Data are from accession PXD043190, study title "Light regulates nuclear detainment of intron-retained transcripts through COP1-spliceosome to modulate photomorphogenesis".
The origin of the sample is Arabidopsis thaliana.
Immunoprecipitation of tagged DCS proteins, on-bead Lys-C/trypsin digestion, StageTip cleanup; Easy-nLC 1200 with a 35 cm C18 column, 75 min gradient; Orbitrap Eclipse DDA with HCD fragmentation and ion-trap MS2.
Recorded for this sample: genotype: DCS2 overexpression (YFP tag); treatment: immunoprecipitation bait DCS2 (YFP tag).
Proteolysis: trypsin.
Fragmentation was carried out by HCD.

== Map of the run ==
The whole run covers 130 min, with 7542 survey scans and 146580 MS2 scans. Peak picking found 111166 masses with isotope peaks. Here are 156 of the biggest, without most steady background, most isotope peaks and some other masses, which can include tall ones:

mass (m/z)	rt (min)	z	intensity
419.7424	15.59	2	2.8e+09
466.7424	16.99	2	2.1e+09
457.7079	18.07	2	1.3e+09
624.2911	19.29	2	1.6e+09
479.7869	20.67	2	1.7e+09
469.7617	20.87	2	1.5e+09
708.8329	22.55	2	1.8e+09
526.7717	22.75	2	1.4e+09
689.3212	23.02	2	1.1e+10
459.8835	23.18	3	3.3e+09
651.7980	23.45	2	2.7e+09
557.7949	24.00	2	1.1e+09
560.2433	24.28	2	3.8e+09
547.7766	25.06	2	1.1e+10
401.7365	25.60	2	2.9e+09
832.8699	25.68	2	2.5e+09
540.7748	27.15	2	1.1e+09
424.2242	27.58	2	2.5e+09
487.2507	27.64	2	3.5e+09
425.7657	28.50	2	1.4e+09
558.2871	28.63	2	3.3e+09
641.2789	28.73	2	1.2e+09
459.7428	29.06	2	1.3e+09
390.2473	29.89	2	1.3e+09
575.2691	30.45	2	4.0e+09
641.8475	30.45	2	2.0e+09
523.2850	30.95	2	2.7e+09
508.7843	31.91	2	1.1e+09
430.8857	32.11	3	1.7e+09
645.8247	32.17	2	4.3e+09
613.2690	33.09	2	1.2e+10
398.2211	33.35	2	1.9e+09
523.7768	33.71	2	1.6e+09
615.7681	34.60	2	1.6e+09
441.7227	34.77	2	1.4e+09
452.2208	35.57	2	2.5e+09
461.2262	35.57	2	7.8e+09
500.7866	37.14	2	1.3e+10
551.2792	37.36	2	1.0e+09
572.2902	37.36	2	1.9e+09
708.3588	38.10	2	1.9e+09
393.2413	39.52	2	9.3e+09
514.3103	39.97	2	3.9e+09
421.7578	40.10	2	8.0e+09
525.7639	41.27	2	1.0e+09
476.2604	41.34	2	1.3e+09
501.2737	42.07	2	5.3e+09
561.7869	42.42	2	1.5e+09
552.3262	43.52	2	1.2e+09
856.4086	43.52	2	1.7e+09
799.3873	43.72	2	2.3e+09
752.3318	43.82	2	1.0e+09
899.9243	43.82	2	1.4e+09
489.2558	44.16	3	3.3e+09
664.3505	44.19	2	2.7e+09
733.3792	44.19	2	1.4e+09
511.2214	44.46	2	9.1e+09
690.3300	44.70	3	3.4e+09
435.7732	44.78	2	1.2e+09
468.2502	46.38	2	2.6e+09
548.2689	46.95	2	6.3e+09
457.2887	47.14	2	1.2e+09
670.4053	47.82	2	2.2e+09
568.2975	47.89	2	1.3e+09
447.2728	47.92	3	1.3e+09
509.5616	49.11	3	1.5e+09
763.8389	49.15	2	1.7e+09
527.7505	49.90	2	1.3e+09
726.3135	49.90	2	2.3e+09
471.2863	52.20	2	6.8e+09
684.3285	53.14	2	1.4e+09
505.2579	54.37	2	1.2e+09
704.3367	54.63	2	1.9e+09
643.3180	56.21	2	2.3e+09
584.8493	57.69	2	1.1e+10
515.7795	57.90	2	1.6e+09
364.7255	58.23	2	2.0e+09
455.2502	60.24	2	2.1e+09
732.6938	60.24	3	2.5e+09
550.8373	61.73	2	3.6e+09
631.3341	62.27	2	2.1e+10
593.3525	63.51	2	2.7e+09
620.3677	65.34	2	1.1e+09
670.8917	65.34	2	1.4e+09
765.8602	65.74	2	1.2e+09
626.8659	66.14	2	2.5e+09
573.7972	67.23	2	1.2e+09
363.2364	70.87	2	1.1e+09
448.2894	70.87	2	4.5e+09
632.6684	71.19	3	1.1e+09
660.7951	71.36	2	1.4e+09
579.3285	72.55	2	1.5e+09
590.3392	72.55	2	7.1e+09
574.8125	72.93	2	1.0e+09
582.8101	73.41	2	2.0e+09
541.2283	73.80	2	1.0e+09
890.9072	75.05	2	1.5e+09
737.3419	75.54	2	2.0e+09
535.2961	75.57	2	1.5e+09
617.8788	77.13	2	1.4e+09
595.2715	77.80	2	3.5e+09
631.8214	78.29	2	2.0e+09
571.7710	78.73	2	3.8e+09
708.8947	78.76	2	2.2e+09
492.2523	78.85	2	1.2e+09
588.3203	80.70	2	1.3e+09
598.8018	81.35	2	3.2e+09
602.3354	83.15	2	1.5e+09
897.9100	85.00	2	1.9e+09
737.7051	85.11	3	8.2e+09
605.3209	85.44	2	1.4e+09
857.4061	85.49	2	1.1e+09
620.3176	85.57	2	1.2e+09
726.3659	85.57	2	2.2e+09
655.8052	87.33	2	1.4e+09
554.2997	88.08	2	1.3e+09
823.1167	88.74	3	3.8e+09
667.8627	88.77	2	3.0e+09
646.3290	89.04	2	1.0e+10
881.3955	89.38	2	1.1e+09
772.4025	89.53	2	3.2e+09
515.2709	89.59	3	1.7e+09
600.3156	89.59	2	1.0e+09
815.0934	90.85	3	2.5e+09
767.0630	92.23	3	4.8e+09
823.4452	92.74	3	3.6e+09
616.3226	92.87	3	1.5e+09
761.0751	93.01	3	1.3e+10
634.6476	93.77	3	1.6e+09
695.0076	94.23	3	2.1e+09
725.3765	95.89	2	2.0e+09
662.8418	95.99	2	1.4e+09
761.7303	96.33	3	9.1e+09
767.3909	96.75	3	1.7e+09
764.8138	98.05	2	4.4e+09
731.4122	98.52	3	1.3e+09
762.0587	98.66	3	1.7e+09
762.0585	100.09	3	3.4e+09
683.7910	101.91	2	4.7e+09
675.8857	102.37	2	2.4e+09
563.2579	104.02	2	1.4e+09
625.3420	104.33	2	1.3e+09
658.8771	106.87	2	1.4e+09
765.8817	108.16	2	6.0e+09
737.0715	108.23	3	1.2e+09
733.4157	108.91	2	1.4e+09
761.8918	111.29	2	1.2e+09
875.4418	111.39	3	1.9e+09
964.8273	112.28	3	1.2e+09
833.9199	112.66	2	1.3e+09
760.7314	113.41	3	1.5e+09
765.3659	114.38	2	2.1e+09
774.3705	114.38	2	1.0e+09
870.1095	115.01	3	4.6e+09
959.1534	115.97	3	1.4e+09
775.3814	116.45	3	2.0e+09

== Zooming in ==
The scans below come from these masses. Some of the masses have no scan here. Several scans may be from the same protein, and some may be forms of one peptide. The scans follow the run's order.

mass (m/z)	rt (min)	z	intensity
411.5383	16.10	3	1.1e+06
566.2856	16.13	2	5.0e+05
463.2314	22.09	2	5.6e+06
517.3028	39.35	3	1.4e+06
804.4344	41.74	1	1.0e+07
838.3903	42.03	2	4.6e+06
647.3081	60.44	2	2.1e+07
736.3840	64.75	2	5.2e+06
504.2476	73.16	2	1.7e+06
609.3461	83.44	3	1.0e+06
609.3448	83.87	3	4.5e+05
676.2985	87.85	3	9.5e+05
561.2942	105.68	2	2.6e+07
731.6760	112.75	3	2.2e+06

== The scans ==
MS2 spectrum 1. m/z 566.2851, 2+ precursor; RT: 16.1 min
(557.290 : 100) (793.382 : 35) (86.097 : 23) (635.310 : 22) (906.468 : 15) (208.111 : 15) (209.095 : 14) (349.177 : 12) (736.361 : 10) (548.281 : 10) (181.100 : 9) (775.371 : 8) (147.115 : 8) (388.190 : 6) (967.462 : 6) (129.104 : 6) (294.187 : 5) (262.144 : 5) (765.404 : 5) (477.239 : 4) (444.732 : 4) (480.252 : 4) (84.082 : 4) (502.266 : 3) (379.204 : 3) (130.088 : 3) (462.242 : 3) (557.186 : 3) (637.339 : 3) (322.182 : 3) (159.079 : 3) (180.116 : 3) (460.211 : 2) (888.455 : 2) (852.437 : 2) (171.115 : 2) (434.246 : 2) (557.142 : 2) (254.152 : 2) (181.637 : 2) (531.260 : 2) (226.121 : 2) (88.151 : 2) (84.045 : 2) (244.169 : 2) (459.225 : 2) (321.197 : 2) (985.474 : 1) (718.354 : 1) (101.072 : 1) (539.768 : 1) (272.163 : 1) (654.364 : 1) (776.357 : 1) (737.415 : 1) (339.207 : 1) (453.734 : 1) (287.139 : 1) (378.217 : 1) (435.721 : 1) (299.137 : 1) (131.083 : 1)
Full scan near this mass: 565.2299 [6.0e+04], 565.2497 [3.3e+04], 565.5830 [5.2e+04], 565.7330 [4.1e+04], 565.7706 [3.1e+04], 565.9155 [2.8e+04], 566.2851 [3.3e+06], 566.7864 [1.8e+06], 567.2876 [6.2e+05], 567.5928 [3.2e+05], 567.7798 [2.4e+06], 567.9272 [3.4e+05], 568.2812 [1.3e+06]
Assignments: 84.045 is Q-NH3 immonium; 84.082 is K-NH3 immonium; 86.097 is L/I immonium; 101.072 is a1; 129.104 is y1-H2O; 130.088 is y1-NH3; 131.083 is internal GT-CO; 147.115 is y1; 159.079 is internal GT; 171.115 is internal IG; 208.111 is b2-H2O; 209.095 is b2-NH3; 226.121 is b2; 254.152 is internal IGT-H2O; 262.144 is y2; 272.163 is internal IGT; 287.139 is internal SAQ; 321.197 is b3-H2O; 322.182 is b3-NH3; 339.207 is b3; 349.177 is y3; 378.217 is b4-H2O; 379.204 is b4-NH3; 388.190 is y8-H2O++; 444.732 is y9-H2O++; 453.734 is y9++; 459.225 is y4-H2O; 460.211 is y4-NH3; 477.239 is y4; 480.252 is b5-NH3; 502.266 is y10++; 548.281 is y5; 557.290 is precursor-H2O++; 635.310 is y6; 637.339 is b7-H2O; 718.354 is y7-H2O; 736.361 is y7; 765.404 is b8-H2O; 775.371 is y8-H2O; 776.357 is y8-NH3; 793.382 is y8; 852.437 is b9-H2O; 888.455 is y9-H2O; 906.468 is y9; 967.462 is b10-H2O; 985.474 is b10
Leading candidate: QPIGTSAQSDK
Confidence: 99%
Protein: Aquaporin PIP1-1 (PIP1-1, P61837) (or a close relative)

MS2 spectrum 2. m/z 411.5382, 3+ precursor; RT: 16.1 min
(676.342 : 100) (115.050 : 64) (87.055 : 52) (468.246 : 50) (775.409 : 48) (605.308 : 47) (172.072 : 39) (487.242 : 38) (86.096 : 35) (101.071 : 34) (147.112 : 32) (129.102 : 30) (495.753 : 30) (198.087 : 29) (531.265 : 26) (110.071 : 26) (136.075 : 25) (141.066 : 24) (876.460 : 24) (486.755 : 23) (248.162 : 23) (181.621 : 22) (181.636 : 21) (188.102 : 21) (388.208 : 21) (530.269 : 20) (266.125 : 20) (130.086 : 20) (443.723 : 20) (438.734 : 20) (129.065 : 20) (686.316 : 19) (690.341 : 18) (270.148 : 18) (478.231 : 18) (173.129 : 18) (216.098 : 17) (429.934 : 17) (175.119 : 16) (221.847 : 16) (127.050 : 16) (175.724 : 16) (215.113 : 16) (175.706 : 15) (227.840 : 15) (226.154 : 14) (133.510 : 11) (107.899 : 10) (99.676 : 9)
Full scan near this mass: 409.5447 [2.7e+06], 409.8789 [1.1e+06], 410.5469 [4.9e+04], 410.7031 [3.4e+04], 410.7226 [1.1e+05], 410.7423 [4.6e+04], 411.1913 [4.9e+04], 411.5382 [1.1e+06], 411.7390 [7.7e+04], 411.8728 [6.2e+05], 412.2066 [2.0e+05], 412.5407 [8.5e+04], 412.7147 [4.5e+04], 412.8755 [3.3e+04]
Assignments: 87.055 is a2; 101.071 is internal GA-CO; 110.071 is H immonium; 115.050 is b2; 129.065 is internal GA; 129.102 is y1-H2O; 130.086 is y1-NH3; 136.075 is Y immonium; 147.112 is y1; 172.072 is b3; 188.102 is internal NT-CO; 198.087 is internal NT-H2O; 216.098 is internal NT; 248.162 is y2; 266.125 is internal AHG; 388.208 is y7++; 438.734 is y8++; 468.246 is y4; 486.755 is y9-H2O++; 487.242 is y9-NH3++; 495.753 is y9++; 531.265 is y10++; 605.308 is y5; 676.342 is y6; 775.409 is y7; 876.460 is y8
Leading candidate: GGGANTVAHGYTK
Confidence: 99%
Protein: Aquaporin PIP1-1 (PIP1-1, P61837) (or a close relative)

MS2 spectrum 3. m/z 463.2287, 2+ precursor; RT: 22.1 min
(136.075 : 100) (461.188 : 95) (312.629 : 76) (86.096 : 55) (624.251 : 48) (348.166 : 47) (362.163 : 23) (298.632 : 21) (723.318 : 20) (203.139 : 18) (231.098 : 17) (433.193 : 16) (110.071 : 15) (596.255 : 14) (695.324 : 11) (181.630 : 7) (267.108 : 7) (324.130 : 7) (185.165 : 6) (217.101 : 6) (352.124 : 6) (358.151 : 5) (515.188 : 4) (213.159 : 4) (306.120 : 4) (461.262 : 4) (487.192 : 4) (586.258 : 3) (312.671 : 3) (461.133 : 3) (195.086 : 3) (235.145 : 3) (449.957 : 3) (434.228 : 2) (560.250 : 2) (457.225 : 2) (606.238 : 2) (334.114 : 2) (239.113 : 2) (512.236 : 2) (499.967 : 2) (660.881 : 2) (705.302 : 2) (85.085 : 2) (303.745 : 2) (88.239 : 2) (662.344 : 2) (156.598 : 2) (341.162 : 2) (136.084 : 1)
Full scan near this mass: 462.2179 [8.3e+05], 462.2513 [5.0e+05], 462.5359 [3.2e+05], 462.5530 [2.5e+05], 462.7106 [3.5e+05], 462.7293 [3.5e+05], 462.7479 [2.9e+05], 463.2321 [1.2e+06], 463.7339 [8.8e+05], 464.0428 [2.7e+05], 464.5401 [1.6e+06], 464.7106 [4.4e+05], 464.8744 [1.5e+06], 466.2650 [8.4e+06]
Assignments: 86.096 is L/I immonium; 110.071 is H immonium; 136.075 is Y immonium; 185.165 is internal VI-CO; 195.086 is internal GH; 203.139 is y2; 213.159 is internal VI; 231.098 is b4++; 239.113 is a2; 267.108 is b2; 306.120 is b3-H2O; 312.629 is b5++; 324.130 is b3; 358.151 is internal GHY; 362.163 is b6++; 433.193 is a4; 461.188 is b4; 487.192 is internal EGHY; 596.255 is a5; 606.238 is b5-H2O; 624.251 is b5; 695.324 is a6; 705.302 is b6-H2O; 723.318 is b6
Leading candidate: HEGHYVIA
Confidence: 90%
Protein: GDP-mannose 3,5-epimerase (At5g28840, Q93VR3)

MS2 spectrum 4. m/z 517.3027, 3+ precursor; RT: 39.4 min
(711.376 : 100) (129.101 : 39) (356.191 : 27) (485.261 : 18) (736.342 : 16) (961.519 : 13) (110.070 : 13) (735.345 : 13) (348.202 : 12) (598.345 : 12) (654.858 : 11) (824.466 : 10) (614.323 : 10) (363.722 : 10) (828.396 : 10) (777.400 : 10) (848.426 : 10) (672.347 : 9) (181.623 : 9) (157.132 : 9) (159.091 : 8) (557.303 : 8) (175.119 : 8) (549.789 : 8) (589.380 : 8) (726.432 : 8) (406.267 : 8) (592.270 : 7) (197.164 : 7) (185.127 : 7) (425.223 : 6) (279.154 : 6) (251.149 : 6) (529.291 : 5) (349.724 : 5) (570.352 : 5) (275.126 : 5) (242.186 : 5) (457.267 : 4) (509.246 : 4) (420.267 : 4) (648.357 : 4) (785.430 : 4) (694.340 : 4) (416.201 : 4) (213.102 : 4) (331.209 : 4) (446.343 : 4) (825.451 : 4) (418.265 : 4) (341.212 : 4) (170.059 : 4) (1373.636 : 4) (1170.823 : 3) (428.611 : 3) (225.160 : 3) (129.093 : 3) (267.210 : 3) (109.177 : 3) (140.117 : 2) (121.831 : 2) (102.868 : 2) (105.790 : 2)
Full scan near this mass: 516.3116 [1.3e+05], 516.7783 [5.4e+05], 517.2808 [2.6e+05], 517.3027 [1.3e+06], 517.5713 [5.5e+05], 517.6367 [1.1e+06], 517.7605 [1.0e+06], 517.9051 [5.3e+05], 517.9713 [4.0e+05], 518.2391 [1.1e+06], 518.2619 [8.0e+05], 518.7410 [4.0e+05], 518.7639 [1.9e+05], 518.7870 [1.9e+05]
Assignments: 110.070 is H immonium; 175.119 is y1; 225.160 is b2-NH3; 242.186 is b2; 251.149 is internal IH; 275.126 is internal HH; 279.154 is y5++; 331.209 is y3; 348.202 is internal PIH; 356.191 is y7++; 363.722 is b6++; 420.267 is b7++; 485.261 is internal PIHH; 549.789 is y10++; 557.303 is y5; 589.380 is b5; 598.345 is internal PIHHI; 614.323 is y6; 654.858 is y12++; 694.340 is y7-NH3; 711.376 is y7; 726.432 is b6; 824.466 is y8; 961.519 is y9
Leading candidate: KLPIHHIPGPEGVR
Confidence: 99%
Protein: GDP-mannose 3,5-epimerase (At5g28840, Q93VR3)

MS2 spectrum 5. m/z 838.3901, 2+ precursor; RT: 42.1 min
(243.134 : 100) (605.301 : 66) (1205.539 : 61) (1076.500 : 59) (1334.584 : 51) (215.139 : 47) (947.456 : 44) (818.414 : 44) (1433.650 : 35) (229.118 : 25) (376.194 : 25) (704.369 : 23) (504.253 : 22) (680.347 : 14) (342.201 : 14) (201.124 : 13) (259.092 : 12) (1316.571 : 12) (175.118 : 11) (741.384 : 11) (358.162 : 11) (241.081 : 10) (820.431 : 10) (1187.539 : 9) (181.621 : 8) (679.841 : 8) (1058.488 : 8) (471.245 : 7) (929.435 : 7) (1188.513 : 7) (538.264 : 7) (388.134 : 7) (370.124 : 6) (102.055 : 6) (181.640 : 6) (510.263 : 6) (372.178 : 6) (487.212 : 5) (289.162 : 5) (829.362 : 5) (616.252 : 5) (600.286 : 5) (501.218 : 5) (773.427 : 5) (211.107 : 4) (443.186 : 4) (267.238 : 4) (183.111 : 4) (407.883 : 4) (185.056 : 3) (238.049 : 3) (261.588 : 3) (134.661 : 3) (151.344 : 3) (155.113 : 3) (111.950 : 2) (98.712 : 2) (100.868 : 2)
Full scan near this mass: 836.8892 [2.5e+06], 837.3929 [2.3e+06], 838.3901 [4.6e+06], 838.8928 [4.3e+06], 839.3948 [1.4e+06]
Assignments: 102.055 is E immonium; 175.118 is y1; 201.124 is internal VT; 211.107 is internal EV-H2O; 215.139 is a2; 229.118 is internal EV; 241.081 is internal EE-H2O; 243.134 is b2; 259.092 is internal EE; 289.162 is y2; 342.201 is b3; 358.162 is internal EVE; 370.124 is internal EEE-H2O; 376.194 is y3; 388.134 is internal EEE; 471.245 is b4; 504.253 is y4; 600.286 is b5; 605.301 is y5; 704.369 is y6; 818.414 is y7; 947.456 is y8; 1058.488 is y9-H2O; 1076.500 is y9; 1187.539 is y10-H2O; 1188.513 is y10-NH3; 1205.539 is y10; 1316.571 is y11-H2O; 1334.584 is y11; 1433.650 is y12
Leading candidate: LEVEEEENVTQSNR
Confidence: 99%
Protein: Protein PLASTID MOVEMENT IMPAIRED 1 (PMI1, Q9C8E6)

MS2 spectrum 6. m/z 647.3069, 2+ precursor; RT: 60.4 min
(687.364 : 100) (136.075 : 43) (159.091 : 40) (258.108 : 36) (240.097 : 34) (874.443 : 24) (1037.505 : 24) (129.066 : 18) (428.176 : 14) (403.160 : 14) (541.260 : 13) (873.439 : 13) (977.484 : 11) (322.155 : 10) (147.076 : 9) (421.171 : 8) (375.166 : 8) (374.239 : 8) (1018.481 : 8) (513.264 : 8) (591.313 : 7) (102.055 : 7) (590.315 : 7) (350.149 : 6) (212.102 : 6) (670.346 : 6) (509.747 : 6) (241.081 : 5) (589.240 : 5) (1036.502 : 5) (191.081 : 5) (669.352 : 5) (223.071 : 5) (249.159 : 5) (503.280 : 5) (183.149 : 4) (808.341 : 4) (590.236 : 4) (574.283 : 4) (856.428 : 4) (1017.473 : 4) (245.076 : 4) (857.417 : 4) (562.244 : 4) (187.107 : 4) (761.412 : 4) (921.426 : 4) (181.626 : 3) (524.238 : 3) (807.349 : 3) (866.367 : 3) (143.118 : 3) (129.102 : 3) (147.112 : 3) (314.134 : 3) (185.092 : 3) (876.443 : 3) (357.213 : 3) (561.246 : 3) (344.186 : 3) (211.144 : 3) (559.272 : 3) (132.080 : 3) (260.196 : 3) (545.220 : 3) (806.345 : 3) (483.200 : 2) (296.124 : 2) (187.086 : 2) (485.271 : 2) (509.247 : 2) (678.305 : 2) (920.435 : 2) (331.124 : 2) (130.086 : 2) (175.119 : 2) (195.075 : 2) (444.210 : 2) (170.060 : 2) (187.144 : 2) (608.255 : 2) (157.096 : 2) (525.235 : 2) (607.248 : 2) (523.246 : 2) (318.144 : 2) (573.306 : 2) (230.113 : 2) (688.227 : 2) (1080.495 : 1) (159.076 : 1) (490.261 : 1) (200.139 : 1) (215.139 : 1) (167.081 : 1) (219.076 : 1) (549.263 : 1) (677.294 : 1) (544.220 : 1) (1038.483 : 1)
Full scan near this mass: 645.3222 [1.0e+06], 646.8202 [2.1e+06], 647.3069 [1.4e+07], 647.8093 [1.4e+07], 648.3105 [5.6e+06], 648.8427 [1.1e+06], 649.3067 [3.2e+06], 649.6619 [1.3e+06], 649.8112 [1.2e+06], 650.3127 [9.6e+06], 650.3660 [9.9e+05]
Assignments: 102.055 is a1; 129.102 is y1-H2O; 130.086 is y1-NH3; 136.075 is Y immonium; 147.112 is y1; 157.096 is internal PS-CO; 159.091 is W immonium; 167.081 is internal PS-H2O; 185.092 is internal PS; 230.113 is a2; 240.097 is b2-H2O; 241.081 is b2-NH3; 258.108 is b2; 260.196 is y2; 296.124 is internal PSE-H2O; 314.134 is internal PSE; 322.155 is internal YW-CO; 331.124 is internal SEN; 344.186 is y6++; 350.149 is internal YW; 357.213 is y3-NH3; 374.239 is y3; 403.160 is b3-H2O; 421.171 is b3; 428.176 is internal PSEN; 444.210 is internal SENL; 485.271 is y4-H2O; 503.280 is y4; 509.747 is y8-H2O++; 541.260 is internal PSENL; 589.240 is b4-H2O; 590.315 is y5; 607.248 is b4; 669.352 is y6-H2O; 687.364 is y6; 873.439 is y7; 1036.502 is y8
Leading candidate: EQYWPSENLK
Confidence: 99%
Protein: GDP-mannose 3,5-epimerase (At5g28840, Q93VR3)

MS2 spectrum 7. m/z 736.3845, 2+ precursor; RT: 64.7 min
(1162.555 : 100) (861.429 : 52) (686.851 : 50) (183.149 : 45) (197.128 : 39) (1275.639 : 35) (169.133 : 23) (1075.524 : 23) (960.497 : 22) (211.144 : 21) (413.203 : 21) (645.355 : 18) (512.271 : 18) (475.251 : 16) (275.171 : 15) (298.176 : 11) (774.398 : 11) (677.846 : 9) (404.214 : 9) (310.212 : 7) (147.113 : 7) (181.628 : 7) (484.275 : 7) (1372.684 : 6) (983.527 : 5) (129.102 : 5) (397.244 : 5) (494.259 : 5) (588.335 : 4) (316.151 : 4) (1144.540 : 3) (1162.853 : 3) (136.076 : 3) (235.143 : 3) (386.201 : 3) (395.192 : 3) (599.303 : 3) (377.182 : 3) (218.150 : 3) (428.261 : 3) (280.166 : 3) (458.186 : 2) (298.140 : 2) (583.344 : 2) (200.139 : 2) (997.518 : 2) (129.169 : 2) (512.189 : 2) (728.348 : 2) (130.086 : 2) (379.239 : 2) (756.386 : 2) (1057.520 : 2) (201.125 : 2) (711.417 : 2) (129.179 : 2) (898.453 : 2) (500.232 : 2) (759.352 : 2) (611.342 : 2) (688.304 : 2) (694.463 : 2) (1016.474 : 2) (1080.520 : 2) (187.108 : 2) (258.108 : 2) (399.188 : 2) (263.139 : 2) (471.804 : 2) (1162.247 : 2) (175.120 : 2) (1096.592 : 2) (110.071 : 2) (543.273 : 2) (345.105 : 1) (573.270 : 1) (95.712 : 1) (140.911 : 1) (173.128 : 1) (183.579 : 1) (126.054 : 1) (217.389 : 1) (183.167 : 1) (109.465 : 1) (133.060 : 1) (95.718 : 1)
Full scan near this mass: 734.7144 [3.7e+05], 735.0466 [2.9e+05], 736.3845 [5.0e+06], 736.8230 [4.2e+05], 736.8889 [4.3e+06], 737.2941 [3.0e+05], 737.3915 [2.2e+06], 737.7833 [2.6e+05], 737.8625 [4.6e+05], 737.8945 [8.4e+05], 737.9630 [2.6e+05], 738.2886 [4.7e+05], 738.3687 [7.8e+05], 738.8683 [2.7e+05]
Assignments: 129.102 is y1-H2O; 130.086 is y1-NH3; 147.113 is y1; 169.133 is a2; 183.149 is internal PI-CO; 187.108 is internal VS; 197.128 is b2; 200.139 is y2-H2O; 201.125 is y2-NH3; 211.144 is internal PI; 218.150 is y2; 258.108 is internal AEG; 275.171 is y3; 280.166 is internal PIS-H2O; 298.140 is internal ISD-H2O; 298.176 is internal PIS; 310.212 is b3; 316.151 is internal ISD; 386.201 is y4-H2O; 397.244 is b4; 404.214 is y4; 413.203 is internal PISD; 475.251 is y5; 484.275 is a5; 494.259 is b5-H2O; 512.271 is b5; 573.270 is y12-NH3++; 583.344 is a6; 588.335 is y6; 599.303 is internal PISDVS; 611.342 is b6; 645.355 is y7; 677.846 is y14-H2O++; 686.851 is y14++; 756.386 is y8-H2O; 774.398 is y8; 861.429 is y9; 960.497 is y10; 997.518 is b10; 1057.520 is y11-H2O; 1075.524 is y11; 1144.540 is y12-H2O; 1162.555 is y12; 1275.639 is y13; 1372.684 is y14
Leading candidate: VPISDVSEGLAEGAK
Confidence: 99%
Protein: Acylamino-acid-releasing enzyme (AARE, Q84LM4)

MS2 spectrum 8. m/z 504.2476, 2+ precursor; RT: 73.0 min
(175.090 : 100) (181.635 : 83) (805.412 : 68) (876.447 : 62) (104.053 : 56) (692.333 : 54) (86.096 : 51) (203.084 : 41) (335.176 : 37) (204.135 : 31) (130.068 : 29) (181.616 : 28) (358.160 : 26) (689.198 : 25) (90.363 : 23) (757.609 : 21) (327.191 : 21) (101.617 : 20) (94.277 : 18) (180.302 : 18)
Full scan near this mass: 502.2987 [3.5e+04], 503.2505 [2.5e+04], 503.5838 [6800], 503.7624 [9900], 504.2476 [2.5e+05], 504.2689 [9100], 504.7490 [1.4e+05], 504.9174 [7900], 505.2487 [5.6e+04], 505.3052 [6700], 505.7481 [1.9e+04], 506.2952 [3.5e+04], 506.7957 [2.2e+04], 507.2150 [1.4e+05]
Assignments: 86.096 is L/I immonium; 104.053 is M immonium; 175.090 is a2; 203.084 is b2; 204.135 is y2; 335.176 is y3; 358.160 is internal IDE; 692.333 is y6; 805.412 is y7; 876.447 is y8
Leading candidate: MAIDELMGK
Confidence: 99%
Protein: Protein PLASTID MOVEMENT IMPAIRED 1 (PMI1, Q9C8E6)

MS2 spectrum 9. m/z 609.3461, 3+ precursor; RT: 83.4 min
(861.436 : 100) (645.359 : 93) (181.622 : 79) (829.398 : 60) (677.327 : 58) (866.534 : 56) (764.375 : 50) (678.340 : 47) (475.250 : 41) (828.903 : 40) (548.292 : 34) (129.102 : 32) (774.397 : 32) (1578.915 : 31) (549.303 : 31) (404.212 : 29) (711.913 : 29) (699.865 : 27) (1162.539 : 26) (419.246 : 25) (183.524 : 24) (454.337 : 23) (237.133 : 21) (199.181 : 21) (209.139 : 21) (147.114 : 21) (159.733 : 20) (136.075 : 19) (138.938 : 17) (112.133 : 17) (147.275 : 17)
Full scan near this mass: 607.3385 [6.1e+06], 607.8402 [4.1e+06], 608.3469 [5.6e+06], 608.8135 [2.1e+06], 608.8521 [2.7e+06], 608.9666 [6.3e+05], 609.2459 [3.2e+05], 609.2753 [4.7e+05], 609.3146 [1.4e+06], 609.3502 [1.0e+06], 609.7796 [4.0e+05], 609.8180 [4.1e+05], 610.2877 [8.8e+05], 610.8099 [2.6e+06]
Against scan 7, the neutral mass is about 354.26 Da heavier. Shared peaks include that scan's y1, y4, y5, y7, y8, y9 and y12. Moved by the same mass: scan 7's b5 to 866.534 (b8 here).
Assignments: 129.102 is y1-H2O; 147.114 is y1; 199.181 is a2; 404.212 is y4; 454.337 is b4; 475.250 is y5; 645.359 is y7; 678.340 is y14-NH3++; 711.913 is b14++; 774.397 is y8; 861.436 is y9; 866.534 is b8; 1162.539 is y12
Leading candidate: ILKVPISDVSEGLAEGAK
Confidence: 99%
Protein: Acylamino-acid-releasing enzyme (AARE, Q84LM4)

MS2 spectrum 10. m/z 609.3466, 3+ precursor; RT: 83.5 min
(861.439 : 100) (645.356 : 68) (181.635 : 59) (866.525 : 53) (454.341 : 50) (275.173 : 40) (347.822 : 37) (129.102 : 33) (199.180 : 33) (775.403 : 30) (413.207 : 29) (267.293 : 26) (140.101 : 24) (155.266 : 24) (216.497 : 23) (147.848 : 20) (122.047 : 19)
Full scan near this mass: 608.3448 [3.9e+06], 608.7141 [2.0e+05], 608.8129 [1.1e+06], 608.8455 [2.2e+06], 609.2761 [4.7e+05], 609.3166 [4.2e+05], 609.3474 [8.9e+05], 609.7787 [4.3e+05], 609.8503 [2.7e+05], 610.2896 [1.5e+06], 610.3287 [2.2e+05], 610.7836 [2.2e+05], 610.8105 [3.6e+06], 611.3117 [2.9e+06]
Same precursor as scan 9 and at about the same time. Shared peaks include that scan's b4, b8, y7 and y9.
Assignments: 129.102 is y1-H2O; 199.180 is a2; 275.173 is y3; 413.207 is internal PISD; 454.341 is b4; 645.356 is y7; 861.439 is y9; 866.525 is b8
Leading candidate: ILKVPISDVSEGLAEGAK
Confidence: 90%
Protein: Acylamino-acid-releasing enzyme (AARE, Q84LM4)

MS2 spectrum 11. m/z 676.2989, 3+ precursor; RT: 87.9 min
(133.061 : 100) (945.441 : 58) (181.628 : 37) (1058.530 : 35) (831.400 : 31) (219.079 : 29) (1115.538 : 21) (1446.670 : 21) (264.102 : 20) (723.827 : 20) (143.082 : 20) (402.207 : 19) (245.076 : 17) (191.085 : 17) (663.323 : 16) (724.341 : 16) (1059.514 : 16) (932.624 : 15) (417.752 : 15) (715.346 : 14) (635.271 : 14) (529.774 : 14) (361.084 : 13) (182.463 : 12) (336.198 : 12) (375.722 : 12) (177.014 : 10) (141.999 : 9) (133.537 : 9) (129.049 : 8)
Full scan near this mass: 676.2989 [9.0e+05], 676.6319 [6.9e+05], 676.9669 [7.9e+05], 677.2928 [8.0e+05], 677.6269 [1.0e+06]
Assignments: 133.061 is y1; 191.085 is internal SM-CO; 219.079 is internal SM; 245.076 is internal DE; 264.102 is y2; 529.774 is b9++; 635.271 is b5; 723.827 is b13++; 831.400 is b7; 945.441 is b8; 1058.530 is b9; 1115.538 is b10; 1446.670 is b13
Leading candidate: SDFREPVNIGSDEMVSMN
Confidence: 90%
Protein: GDP-mannose 3,5-epimerase (At5g28840, Q93VR3)

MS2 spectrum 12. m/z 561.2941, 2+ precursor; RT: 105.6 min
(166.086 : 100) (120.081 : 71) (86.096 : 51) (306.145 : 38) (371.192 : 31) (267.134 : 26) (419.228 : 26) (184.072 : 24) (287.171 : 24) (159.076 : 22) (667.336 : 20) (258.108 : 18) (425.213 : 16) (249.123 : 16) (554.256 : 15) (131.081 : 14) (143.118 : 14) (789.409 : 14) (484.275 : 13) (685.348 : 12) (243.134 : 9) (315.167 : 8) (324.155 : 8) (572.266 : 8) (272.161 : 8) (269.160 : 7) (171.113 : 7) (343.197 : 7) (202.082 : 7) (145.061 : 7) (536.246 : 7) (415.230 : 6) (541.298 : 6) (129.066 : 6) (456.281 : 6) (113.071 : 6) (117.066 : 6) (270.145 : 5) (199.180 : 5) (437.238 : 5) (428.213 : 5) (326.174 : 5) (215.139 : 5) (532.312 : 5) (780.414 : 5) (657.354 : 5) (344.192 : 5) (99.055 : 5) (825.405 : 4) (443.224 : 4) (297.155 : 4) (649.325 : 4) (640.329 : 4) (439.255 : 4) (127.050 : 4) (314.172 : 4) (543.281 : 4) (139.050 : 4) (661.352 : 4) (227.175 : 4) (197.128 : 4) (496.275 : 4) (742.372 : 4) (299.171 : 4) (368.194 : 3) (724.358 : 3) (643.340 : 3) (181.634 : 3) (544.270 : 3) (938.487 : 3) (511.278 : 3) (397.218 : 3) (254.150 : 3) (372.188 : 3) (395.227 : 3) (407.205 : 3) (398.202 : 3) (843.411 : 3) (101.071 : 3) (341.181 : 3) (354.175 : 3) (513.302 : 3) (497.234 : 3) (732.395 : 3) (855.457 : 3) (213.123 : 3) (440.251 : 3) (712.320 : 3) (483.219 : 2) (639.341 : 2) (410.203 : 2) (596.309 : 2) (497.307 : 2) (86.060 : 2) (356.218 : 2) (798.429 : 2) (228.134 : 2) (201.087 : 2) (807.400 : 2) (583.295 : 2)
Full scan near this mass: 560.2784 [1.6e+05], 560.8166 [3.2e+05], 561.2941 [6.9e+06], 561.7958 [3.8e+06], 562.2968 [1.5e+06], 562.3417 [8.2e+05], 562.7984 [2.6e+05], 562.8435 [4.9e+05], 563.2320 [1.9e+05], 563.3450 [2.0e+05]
Assignments: 86.096 is L/I immonium; 101.071 is internal GA-CO; 117.066 is a2; 120.081 is F immonium; 127.050 is b2-H2O; 129.066 is internal GA; 131.081 is internal GT-CO; 143.118 is internal GL-CO; 145.061 is b2; 159.076 is internal GT; 166.086 is y1; 171.113 is internal GL; 184.072 is b3-H2O; 199.180 is internal II-CO; 201.087 is internal AE; 202.082 is b3; 215.139 is internal EI-CO; 227.175 is internal II; 228.134 is internal GLG; 243.134 is internal EI; 249.123 is y2-H2O; 254.150 is internal IGT-H2O; 258.108 is internal GAE; 267.134 is y2; 272.161 is internal IGT; 287.171 is a4; 297.155 is b4-H2O; 299.171 is internal GLGA; 306.145 is y3-H2O; 314.172 is internal AEI; 315.167 is b4; 324.155 is y3; 344.192 is a5; 354.175 is b5-H2O; 356.218 is internal EII; 371.192 is internal LGAE; 372.188 is b5; 415.230 is a6; 419.228 is y4-H2O; 425.213 is b6-H2O; 437.238 is y4; 443.224 is b6; 532.312 is y5-H2O; 544.270 is a7; 554.256 is b7-H2O; 572.266 is b7; 657.354 is a8; 661.352 is y6-H2O; 667.336 is b8-H2O; 685.348 is b8; 732.395 is y7-H2O; 789.409 is y8-H2O; 798.429 is b9; 855.457 is b10; 938.487 is b11-H2O
Leading candidate: GSGLGAEIIGTF
Confidence: 99%
Protein: Aquaporin PIP1-1 (PIP1-1, P61837) (or a close relative)

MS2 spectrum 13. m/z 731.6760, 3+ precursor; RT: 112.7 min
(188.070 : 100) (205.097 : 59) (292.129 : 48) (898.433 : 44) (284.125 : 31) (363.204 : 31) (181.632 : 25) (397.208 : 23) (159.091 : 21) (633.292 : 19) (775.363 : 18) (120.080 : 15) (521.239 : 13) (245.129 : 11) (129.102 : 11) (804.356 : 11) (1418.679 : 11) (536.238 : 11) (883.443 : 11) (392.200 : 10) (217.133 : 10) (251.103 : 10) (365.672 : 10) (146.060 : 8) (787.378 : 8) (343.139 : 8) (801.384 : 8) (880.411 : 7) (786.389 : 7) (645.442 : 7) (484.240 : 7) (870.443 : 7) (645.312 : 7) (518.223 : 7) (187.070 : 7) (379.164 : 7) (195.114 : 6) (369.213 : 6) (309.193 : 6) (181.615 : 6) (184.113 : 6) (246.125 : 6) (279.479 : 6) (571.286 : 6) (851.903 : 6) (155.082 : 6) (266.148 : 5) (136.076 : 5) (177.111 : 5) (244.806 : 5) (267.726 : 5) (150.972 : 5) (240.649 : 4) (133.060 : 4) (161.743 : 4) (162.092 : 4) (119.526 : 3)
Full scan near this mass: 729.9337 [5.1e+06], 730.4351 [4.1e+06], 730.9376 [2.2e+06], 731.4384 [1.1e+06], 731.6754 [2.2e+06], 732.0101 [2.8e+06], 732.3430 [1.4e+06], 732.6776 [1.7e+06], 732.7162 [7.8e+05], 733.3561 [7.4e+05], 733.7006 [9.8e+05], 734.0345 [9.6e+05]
Assignments: 120.080 is F immonium; 136.076 is Y immonium; 159.091 is W immonium; 205.097 is y1; 251.103 is a2; 266.148 is internal PPA; 284.125 is internal EPG; 292.129 is y2; 363.204 is internal PPPA; 365.672 is b6++; 379.164 is y3; 392.200 is internal PFF; 397.208 is internal PGEL; 484.240 is internal PGELS; 518.223 is b4-H2O; 521.239 is internal PFFE; 536.238 is b4; 633.292 is b5; 645.312 is b11++; 775.363 is y7; 870.443 is a8; 880.411 is b8-H2O; 898.433 is b8; 1418.679 is b12
Leading candidate: DYKEPPPAPFFEPGELSSW
Confidence: 99%
Protein: Aquaporin PIP1-1 (PIP1-1, P61837) (or a close relative)

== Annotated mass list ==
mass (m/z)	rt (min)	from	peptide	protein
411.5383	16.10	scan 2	GGGANTVAHGYTK	PIP1-1 (or a close relative)
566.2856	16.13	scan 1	QPIGTSAQSDK	PIP1-1 (or a close relative)
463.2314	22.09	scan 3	HEGHYVIA	At5g28840
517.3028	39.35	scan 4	KLPIHHIPGPEGVR	At5g28840
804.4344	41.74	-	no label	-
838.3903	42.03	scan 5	LEVEEEENVTQSNR	PMI1
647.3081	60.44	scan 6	EQYWPSENLK	At5g28840
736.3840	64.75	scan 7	VPISDVSEGLAEGAK	AARE
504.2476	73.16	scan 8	MAIDELMGK	PMI1
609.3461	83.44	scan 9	ILKVPISDVSEGLAEGAK	AARE
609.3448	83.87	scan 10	ILKVPISDVSEGLAEGAK	AARE
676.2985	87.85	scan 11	SDFREPVNIGSDEMVSMN	At5g28840
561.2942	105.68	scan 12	GSGLGAEIIGTF	PIP1-1 (or a close relative)
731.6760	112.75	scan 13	DYKEPPPAPFFEPGELSSW	PIP1-1 (or a close relative)

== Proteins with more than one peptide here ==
- Scans 1, 2, 12 and 13: 4 peptides of Aquaporin PIP1-1 (PIP1-1, P61837). These scans cover residues 19-48 and 162-186 of its 286 residues. Each could also come from a close relative.
- Scans 3, 4, 6 and 11: 4 peptides of GDP-mannose 3,5-epimerase (At5g28840, Q93VR3). These scans cover residues 20-29, 49-56, 261-278 and 291-304 of its 377 residues.
- Scans 5 and 8: 2 peptides of Protein PLASTID MOVEMENT IMPAIRED 1 (PMI1, Q9C8E6). These scans cover residues 88-101 and 594-602 of its 843 residues.
- Scans 7, 9 and 10: 2 peptides of Acylamino-acid-releasing enzyme (AARE, Q84LM4). These scans cover residues 494-511 of its 764 residues.